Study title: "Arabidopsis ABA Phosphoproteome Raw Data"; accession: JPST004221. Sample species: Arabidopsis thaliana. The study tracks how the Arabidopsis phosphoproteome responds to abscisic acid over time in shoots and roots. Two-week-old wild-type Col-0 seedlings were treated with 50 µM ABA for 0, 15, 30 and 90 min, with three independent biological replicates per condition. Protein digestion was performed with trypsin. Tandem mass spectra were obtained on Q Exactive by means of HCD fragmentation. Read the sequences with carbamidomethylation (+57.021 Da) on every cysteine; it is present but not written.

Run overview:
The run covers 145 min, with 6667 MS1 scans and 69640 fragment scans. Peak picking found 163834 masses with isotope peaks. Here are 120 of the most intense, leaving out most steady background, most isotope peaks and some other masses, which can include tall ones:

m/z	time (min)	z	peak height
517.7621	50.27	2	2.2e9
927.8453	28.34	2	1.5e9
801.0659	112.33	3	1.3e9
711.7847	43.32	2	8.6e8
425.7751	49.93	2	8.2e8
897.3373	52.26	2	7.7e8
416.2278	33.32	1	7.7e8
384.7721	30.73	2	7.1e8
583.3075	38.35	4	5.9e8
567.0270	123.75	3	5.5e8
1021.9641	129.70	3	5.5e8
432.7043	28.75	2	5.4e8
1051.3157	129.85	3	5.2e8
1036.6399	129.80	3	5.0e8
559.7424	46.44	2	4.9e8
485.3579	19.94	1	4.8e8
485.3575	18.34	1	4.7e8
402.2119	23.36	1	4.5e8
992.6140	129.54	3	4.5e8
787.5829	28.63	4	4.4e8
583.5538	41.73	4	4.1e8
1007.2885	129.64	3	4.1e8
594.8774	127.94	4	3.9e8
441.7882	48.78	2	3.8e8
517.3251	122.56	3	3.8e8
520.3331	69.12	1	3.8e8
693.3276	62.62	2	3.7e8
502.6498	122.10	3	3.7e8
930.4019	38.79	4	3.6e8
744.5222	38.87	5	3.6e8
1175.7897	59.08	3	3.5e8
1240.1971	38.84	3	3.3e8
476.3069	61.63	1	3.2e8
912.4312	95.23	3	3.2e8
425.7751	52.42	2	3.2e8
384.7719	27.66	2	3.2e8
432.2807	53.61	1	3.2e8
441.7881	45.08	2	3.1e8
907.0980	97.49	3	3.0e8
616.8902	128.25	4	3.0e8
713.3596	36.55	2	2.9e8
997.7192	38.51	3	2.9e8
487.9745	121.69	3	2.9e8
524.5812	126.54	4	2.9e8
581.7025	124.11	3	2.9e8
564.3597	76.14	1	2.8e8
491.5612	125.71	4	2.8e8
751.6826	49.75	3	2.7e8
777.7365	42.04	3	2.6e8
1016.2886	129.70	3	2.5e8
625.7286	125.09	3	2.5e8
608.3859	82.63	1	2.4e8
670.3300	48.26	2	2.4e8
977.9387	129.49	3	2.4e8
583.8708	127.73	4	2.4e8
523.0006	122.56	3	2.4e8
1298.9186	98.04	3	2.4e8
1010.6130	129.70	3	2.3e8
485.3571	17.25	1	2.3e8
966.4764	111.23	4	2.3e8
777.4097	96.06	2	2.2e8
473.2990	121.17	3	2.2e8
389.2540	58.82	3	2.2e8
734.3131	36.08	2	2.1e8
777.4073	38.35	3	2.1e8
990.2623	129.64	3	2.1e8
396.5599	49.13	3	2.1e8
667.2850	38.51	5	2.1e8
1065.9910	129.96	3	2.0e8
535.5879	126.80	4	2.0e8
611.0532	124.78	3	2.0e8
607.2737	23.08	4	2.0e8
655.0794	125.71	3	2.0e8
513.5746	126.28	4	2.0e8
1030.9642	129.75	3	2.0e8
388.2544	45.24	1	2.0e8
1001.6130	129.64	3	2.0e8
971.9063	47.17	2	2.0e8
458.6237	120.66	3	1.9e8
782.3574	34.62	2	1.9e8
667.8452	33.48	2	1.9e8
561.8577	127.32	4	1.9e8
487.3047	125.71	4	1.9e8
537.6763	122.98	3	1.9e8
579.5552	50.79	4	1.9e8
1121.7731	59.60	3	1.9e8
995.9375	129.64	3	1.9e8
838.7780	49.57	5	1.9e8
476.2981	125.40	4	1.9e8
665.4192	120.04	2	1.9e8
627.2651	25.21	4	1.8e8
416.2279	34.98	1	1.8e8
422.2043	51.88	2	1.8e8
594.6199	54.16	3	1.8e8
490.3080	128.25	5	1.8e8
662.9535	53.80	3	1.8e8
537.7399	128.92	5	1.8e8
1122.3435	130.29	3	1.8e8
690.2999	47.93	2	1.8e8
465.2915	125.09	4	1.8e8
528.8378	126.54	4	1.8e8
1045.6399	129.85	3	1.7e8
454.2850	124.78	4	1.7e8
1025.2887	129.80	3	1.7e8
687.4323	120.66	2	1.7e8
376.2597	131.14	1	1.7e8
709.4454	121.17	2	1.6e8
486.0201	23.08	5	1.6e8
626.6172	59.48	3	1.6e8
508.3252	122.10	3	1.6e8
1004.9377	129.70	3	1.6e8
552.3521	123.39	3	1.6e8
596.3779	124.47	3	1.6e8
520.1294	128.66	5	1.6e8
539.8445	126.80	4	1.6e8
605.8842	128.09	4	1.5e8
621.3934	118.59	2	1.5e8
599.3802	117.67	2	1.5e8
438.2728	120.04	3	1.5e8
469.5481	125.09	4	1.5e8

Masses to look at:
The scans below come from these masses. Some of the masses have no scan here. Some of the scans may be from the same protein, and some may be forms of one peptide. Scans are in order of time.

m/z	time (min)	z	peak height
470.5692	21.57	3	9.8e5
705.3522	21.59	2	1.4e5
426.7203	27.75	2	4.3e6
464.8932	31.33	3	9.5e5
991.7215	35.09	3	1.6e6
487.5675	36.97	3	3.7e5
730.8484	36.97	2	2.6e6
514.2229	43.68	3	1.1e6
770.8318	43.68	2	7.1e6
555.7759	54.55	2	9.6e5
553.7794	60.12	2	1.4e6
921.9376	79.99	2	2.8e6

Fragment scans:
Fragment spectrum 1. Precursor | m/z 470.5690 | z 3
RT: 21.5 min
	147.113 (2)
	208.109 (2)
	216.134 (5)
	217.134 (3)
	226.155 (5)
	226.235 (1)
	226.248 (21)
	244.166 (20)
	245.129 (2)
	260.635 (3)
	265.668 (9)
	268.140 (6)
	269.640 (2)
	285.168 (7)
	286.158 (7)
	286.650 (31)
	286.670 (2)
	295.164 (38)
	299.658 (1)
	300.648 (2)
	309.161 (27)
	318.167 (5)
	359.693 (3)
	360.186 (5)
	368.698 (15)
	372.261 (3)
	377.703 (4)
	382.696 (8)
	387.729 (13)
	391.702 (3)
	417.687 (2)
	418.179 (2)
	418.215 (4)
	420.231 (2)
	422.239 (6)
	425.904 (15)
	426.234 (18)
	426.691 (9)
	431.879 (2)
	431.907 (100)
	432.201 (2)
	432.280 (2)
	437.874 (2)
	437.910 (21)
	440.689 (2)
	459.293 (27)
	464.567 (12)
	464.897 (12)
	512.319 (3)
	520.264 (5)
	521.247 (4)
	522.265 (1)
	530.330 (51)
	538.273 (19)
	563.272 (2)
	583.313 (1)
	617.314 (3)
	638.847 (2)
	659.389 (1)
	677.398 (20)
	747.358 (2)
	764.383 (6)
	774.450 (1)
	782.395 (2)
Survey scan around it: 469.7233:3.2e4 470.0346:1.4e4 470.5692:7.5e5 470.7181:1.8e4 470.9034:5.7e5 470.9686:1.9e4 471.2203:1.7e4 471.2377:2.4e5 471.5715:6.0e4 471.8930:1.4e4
Leading candidate: QRPSS[+79.9663]PFASKPK
Match confidence: 0.95
Marked peaks: 147.113 is y1, 216.134 is internal SK, 217.134 is internal PF-28, 226.155 is y2-18, 244.166 is y2, 245.129 is internal PF, 265.668 is y5^2, 268.140 is b2-17, 269.640 is b5-98^2, 285.168 is b2, 318.167 is b6-98^2, 372.261 is y3, 387.729 is y7^2, 391.702 is b7-98^2, 422.239 is y8-98^2, 437.910 is precursor-98^3, 440.689 is b7^2, 459.293 is y4, 464.567 is precursor-18^3, 464.897 is precursor-17^3, 512.319 is y5-18, 530.330 is y5, 538.273 is b5-98, 563.272 is y10^2, 583.313 is b11-98^2, 659.389 is y6-18, 677.398 is y6, 774.450 is y7, 782.395 is b7-98

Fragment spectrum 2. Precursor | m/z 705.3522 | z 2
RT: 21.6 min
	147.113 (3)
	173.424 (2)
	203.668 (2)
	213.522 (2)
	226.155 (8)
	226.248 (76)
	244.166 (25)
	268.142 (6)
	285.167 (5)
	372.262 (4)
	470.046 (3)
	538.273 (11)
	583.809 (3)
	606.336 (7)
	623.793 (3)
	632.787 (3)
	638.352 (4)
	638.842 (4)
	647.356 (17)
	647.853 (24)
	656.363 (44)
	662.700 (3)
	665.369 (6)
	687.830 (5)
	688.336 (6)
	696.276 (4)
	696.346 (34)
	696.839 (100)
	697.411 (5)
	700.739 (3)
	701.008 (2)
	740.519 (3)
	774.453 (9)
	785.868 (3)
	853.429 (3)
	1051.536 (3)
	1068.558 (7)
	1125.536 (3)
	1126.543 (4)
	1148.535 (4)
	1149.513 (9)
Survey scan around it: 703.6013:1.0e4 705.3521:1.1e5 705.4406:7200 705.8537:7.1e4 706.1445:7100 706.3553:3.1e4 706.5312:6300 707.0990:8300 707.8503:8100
The same neutral mass as scan 1, at another charge and at about the same time. The peaks in common include that scan's b2, y1, y2, y3 and y7.
Leading candidate: QRPSS[+79.9663]PFASKPK
Match confidence: 0.75
Competing matches: QRPS[+79.9663]SPFASKPK, 0.20
Positional isomers that this scan does not fully resolve.
Marked peaks (first sequence): 147.113 is y1, 226.155 is y2-18, 244.166 is y2, 268.142 is b2-17, 285.167 is b2, 372.262 is y3, 538.273 is b5-98, 656.363 is precursor-98^2, 696.346 is precursor-18^2, 696.839 is precursor-17^2, 774.453 is y7, 853.429 is b8-98, 1068.558 is b10-98, 1125.536 is y10, 1126.543 is y10 isotope, 1148.535 is b10-18, 1149.513 is b10-17

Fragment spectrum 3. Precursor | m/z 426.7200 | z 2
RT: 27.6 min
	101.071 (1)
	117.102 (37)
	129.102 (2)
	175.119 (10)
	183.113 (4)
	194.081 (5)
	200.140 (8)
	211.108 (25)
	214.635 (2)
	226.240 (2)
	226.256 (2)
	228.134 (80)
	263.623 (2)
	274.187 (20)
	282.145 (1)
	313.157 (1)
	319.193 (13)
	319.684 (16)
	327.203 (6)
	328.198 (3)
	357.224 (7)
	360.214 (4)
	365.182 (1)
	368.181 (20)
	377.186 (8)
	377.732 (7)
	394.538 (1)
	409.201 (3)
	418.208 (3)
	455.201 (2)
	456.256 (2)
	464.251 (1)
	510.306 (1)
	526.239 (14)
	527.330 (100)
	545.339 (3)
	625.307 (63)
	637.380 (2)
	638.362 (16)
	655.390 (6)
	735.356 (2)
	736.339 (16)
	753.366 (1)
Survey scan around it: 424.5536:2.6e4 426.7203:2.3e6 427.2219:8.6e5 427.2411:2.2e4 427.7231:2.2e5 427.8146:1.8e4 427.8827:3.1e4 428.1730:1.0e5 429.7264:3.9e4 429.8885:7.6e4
Leading candidate: VQVAT[+79.9663]VR
Match confidence: 0.99
Marked peaks: 101.071 is Q immonium, 175.119 is y1, 200.140 is a2, 211.108 is b2-17, 214.635 is y4-98^2, 228.134 is b2, 263.623 is y4^2, 274.187 is y2, 313.157 is y5^2, 327.203 is b3, 328.198 is y6-98^2, 357.224 is y3-98, 368.181 is y6-18^2, 377.186 is y6^2, 377.732 is precursor-98^2, 418.208 is precursor-17^2, 455.201 is y3, 526.239 is y4, 527.330 is y5-98, 625.307 is y5, 655.390 is y6-98, 735.356 is y6-18, 736.339 is y6-17, 753.366 is y6

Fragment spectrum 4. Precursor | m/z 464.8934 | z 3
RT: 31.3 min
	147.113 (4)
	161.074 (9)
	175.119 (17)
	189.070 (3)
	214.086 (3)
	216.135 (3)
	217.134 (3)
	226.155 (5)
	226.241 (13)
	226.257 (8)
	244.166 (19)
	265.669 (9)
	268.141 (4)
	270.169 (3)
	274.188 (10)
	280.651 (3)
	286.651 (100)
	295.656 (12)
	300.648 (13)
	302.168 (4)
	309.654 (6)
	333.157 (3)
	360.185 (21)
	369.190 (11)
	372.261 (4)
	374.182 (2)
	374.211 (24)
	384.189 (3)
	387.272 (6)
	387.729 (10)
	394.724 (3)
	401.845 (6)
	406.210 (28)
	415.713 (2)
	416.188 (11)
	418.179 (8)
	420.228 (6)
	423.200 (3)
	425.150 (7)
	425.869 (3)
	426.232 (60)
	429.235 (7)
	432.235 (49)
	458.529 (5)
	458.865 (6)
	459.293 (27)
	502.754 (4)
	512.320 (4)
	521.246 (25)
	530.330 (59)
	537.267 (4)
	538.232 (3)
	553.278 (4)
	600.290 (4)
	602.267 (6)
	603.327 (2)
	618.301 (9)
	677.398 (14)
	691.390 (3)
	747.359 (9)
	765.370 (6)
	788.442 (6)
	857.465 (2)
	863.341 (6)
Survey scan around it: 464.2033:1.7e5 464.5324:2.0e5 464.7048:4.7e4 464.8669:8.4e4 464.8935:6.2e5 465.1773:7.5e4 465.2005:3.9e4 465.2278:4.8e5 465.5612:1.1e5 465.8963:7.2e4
Against scan 1, this peptide measures about 17.03 Da lighter. The peaks in common include that scan's y1, y2, y3, y4, y5, y5^2, y6 and y7^2. Moved by the same mass: scan 1's b2 to 268.141.
Leading candidate: [-17.0265]-QRPSS[+79.9663]PFASKPK
Match confidence: 0.70
Competing matches: [-17.0265]-QRPS[+79.9663]SPFASKPK, 0.25
Positional isomers that this scan does not fully resolve.
Marked peaks (first sequence): 147.113 is y1, 226.155 is y2-18, 244.166 is y2, 265.669 is y5^2, 268.141 is b2, 309.654 is b6-98^2, 372.261 is y3, 387.729 is y7^2, 432.235 is precursor-98^3, 459.293 is y4, 512.320 is y5-18, 521.246 is b5-98, 530.330 is y5, 618.301 is b6-98, 677.398 is y6, 765.370 is b7-98, 863.341 is b7

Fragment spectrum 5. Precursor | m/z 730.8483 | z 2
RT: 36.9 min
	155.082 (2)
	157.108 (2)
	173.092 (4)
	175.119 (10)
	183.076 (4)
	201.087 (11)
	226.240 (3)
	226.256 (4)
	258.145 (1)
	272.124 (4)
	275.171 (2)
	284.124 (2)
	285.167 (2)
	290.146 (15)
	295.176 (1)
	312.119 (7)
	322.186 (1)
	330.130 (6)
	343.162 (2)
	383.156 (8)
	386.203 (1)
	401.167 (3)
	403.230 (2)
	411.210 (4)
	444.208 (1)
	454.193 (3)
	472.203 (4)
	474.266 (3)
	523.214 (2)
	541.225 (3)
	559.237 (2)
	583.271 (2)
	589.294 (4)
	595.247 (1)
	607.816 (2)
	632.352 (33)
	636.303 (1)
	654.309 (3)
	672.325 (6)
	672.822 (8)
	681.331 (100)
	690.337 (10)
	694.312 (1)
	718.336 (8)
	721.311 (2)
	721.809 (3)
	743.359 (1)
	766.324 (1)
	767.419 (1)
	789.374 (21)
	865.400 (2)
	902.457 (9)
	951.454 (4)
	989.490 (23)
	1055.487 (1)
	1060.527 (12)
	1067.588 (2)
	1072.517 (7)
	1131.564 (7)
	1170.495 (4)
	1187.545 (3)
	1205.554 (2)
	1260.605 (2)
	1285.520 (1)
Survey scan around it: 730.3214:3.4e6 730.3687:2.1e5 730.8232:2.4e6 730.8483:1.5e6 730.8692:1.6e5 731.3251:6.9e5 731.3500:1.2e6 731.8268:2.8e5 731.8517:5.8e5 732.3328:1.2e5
Leading candidate: EAEAASLAEDAQQK
Match confidence: 0.99
Marked peaks: 173.092 is a2, 183.076 is b2-18, 201.087 is b2, 258.145 is y2-17, 272.124 is internal AEA, 275.171 is y2, 312.119 is b3-18, 330.130 is b3, 343.162 is internal AEAA, 383.156 is b4-18, 386.203 is y3-17, 401.167 is b4, 403.230 is y3, 444.208 is a5, 454.193 is b5-18, 472.203 is b5, 474.266 is y4, 541.225 is b6-18, 559.237 is b6, 589.294 is y5, 654.309 is b7-18, 672.325 is b7, 718.336 is y6, 743.359 is b8, 789.374 is y7, 902.457 is y8, 989.490 is y9, 1060.527 is y10, 1131.564 is y11, 1260.605 is y12

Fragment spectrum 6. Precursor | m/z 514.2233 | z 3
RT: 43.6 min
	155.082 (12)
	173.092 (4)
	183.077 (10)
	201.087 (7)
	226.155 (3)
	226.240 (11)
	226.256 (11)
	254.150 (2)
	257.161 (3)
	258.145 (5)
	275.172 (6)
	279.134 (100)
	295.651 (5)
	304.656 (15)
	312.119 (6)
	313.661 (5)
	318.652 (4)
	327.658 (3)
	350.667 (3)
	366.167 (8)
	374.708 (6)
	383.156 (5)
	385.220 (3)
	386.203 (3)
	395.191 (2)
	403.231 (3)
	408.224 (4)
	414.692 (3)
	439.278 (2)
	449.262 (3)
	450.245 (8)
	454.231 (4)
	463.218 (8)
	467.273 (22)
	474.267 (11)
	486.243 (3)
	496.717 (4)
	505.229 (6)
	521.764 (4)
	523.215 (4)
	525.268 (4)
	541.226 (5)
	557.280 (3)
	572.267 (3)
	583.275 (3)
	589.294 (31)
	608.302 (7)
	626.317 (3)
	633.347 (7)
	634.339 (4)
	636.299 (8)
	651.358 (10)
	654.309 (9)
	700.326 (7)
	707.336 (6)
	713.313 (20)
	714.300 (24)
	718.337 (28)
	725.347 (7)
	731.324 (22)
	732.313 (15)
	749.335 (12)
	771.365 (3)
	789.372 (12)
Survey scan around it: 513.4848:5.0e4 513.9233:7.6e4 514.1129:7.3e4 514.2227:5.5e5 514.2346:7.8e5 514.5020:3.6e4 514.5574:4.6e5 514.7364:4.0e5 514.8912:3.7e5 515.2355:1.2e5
Compared with scan 5, this peptide measures about 79.97 Da heavier. Shared peaks include that scan's b2, y2, y3, y4, y5, y6 and y7.
Leading candidate: EAEAAS[+79.9663]LAEDAQQK
Match confidence: 0.99
Marked peaks: 173.092 is a2, 183.077 is b2-18, 201.087 is b2, 257.161 is y2-18, 258.145 is y2-17, 275.172 is y2, 312.119 is b3-18, 350.667 is y6-18^2, 383.156 is b4-18, 385.220 is y3-18, 386.203 is y3-17, 395.191 is y7^2, 403.231 is y3, 474.267 is y4, 486.243 is y9-98^2, 521.764 is y10-98^2, 541.226 is b6-98, 557.280 is y11-98^2, 572.267 is y5-17, 589.294 is y5, 654.309 is b7-98, 700.326 is y6-18, 718.337 is y6, 725.347 is b8-98, 771.365 is y7-18, 789.372 is y7

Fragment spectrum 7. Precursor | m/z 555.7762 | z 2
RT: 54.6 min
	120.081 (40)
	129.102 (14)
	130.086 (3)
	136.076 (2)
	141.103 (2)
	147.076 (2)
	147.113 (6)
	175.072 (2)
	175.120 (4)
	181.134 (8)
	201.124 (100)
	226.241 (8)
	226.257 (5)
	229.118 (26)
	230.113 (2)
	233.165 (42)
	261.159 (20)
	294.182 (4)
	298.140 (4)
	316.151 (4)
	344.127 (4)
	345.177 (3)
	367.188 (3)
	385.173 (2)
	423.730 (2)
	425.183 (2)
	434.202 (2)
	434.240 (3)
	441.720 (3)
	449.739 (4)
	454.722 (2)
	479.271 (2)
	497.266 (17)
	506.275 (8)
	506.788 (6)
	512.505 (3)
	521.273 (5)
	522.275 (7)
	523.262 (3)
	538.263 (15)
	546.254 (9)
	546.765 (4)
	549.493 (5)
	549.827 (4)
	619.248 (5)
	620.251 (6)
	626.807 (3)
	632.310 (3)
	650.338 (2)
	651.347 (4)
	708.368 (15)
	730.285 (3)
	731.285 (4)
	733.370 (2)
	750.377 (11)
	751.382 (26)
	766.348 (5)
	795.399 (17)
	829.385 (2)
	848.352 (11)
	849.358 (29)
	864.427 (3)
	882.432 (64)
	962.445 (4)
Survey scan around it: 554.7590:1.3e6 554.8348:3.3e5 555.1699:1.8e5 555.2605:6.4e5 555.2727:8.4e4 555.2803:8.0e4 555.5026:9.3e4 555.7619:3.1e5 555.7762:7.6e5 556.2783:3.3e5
Leading candidate: DISSGLSW[+3.9949]NK
Match confidence: 0.90
Marked peaks: 129.102 is y1-18, 130.086 is y1-17, 147.076 is internal SS-28, 147.113 is y1, 175.072 is internal SS, 201.124 is a2, 229.118 is b2, 261.159 is y2, 298.140 is b3-18, 316.151 is b3, 345.177 is internal ISSG, 385.173 is b4-18, 434.202 is y3-17, 441.720 is y8^2, 538.263 is y4, 546.765 is precursor-18^2, 651.347 is y5, 708.368 is y6, 795.399 is y7, 864.427 is y8-18, 882.432 is y8

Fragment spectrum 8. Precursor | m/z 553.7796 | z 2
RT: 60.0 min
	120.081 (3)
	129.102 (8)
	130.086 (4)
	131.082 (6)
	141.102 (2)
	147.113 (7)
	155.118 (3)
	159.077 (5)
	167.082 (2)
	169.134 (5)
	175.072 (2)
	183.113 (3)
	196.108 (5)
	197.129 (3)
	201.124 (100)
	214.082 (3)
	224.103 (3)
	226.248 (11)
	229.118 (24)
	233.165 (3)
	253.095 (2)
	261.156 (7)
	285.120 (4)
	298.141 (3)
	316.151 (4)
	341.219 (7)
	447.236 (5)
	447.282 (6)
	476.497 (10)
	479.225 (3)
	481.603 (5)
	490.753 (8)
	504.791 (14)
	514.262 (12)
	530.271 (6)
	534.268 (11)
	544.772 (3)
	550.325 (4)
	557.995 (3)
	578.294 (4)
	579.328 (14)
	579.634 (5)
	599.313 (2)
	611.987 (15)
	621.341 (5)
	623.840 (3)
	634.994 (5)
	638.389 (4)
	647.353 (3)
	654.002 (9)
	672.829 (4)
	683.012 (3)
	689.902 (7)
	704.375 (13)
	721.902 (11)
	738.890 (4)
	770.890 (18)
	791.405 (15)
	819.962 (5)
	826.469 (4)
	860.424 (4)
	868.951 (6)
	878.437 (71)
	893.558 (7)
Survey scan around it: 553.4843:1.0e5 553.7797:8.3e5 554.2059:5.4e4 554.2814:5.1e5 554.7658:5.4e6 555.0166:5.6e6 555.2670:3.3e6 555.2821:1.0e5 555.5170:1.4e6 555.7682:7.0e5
Against scan 7, this peptide measures about 3.99 Da lighter. Shared peaks include that scan's b2, b3, y1 and y2. Moved by the same mass: scan 7's y4 to 534.268, y5 to 647.353, y6 to 704.375, y7 to 791.405, y8 to 878.437.
Leading candidate: DISSGLSWNK
Match confidence: 0.99
Marked peaks: 129.102 is y1-18, 130.086 is y1-17, 147.113 is y1, 175.072 is internal SS, 201.124 is a2, 229.118 is b2, 261.156 is y2, 298.141 is b3-18, 316.151 is b3, 447.236 is y3, 534.268 is y4, 544.772 is precursor-18^2, 647.353 is y5, 704.375 is y6, 791.405 is y7, 860.424 is y8-18, 878.437 is y8

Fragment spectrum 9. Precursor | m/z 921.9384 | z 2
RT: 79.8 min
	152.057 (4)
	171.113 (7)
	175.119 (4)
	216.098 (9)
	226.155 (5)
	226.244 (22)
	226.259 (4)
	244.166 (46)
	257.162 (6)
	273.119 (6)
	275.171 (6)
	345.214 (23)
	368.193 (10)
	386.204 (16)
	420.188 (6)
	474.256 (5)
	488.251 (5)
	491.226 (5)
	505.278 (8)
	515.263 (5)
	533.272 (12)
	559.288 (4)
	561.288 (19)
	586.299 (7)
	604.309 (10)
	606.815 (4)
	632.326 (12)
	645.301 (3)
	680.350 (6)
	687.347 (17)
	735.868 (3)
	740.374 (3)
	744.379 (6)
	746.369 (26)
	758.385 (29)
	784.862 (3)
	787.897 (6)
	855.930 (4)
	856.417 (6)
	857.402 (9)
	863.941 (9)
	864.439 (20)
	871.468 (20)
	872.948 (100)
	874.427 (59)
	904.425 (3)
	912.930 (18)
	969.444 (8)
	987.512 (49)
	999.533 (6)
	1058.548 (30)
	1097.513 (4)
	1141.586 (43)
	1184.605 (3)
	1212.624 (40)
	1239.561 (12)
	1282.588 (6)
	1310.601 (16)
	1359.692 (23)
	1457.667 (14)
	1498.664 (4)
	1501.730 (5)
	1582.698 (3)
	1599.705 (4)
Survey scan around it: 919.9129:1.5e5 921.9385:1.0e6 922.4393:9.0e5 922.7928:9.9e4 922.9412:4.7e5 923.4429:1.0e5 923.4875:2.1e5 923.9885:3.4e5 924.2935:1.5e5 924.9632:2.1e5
Leading candidate: LGSQFAT[+79.9663]AIQNASETPK
Match confidence: 0.99
Marked peaks: 171.113 is b2, 216.098 is internal SQ, 226.155 is y2-18, 244.166 is y2, 273.119 is internal GSQ, 345.214 is y3, 368.193 is b4-18, 386.204 is b4, 420.188 is internal GSQF, 474.256 is y4, 505.278 is a5, 515.263 is b5-18, 533.272 is b5, 561.288 is y5, 586.299 is b6-18, 604.309 is b6, 606.815 is y12-98^2, 632.326 is y6, 680.350 is y13-98^2, 687.347 is b7-98, 744.379 is y14-98^2, 746.369 is y7, 758.385 is b8-98, 787.897 is y15-98^2, 856.417 is y8-18, 857.402 is y8-17, 871.468 is b9-98, 872.948 is precursor-98^2, 874.427 is y8, 912.930 is precursor-18^2, 969.444 is b9, 987.512 is y9, 999.533 is b10-98, 1058.548 is y10, 1097.513 is b10, 1141.586 is y11-98, 1184.605 is b12-98, 1212.624 is y12-98, 1239.561 is y11, 1282.588 is b12, 1310.601 is y12, 1359.692 is y13-98, 1457.667 is y13, 1498.664 is b14, 1501.730 is b15-98, 1599.705 is b15

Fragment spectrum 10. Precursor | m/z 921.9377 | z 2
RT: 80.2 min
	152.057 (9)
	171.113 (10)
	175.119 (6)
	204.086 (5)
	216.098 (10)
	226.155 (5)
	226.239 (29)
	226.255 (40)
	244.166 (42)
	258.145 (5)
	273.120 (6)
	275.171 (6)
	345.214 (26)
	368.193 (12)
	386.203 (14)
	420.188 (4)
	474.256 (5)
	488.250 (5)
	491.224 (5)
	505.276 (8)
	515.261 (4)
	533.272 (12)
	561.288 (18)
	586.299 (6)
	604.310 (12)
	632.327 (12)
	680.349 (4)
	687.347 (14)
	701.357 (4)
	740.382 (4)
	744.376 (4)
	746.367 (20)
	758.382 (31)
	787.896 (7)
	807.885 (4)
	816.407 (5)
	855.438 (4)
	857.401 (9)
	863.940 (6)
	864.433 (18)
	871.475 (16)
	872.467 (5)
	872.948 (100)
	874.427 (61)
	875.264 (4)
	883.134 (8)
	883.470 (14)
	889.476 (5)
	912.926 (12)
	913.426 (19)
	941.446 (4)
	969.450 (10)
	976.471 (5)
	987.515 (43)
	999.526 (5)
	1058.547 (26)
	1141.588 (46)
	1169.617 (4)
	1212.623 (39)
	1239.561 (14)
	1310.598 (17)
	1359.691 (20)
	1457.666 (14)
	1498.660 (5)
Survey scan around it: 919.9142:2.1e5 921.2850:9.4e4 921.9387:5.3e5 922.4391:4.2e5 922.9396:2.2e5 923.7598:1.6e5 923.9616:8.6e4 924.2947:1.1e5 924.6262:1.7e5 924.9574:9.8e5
Same precursor as scan 9 and at about the same time. Recurring here: scan 9's y6, y7, y8, y9, y10, y11, y12 and y13.
Leading candidate: LGSQFAT[+79.9663]AIQNASETPK
Match confidence: 0.99
Marked peaks: 171.113 is b2, 216.098 is internal SQ, 226.155 is y2-18, 244.166 is y2, 258.145 is b3, 273.120 is internal GSQ, 345.214 is y3, 368.193 is b4-18, 386.203 is b4, 420.188 is internal GSQF, 474.256 is y4, 505.276 is a5, 515.261 is b5-18, 533.272 is b5, 561.288 is y5, 586.299 is b6-18, 604.310 is b6, 632.327 is y6, 680.349 is y13-98^2, 687.347 is b7-98, 744.376 is y14-98^2, 746.367 is y7, 758.382 is b8-98, 787.896 is y15-98^2, 816.407 is y16-98^2, 857.401 is y8-17, 871.475 is b9-98, 872.948 is precursor-98^2, 874.427 is y8, 912.926 is precursor-18^2, 913.426 is precursor-17^2, 941.446 is a9, 969.450 is b9, 987.515 is y9, 999.526 is b10-98, 1058.547 is y10, 1141.588 is y11-98, 1212.623 is y12-98, 1239.561 is y11, 1310.598 is y12, 1359.691 is y13-98, 1457.666 is y13, 1498.660 is b14

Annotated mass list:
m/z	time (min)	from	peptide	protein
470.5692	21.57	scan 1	QRPSS[+79.9663]PFASKPK	PTAC16
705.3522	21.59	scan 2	QRPSS[+79.9663]PFASKPK (site uncertain)	PTAC16
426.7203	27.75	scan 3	VQVAT[+79.9663]VR	PTAC16
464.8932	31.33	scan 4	[-17.0265]-QRPSS[+79.9663]PFASKPK (site uncertain)	PTAC16
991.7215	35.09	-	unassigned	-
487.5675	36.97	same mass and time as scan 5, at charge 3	EAEAASLAEDAQQK	PTAC16
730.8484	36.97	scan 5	EAEAASLAEDAQQK	PTAC16
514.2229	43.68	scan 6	EAEAAS[+79.9663]LAEDAQQK	PTAC16
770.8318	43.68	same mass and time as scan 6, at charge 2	EAEAAS[+79.9663]LAEDAQQK	PTAC16
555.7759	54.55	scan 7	DISSGLSW[+3.9949]NK	PTAC16
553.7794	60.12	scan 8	DISSGLSWNK	PTAC16
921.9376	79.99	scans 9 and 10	LGSQFAT[+79.9663]AIQNASETPK	PTAC16

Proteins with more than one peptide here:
- Scans 1, 2, 3, 4, 5, 6, 7, 8, 9 and 10: 5 peptides of Protein PLASTID TRANSCRIPTIONALLY ACTIVE 16, chloroplastic (PTAC16, Q9STF2). These scans cover residues 390-403, 420-453 and 470-481 of its 510 residues.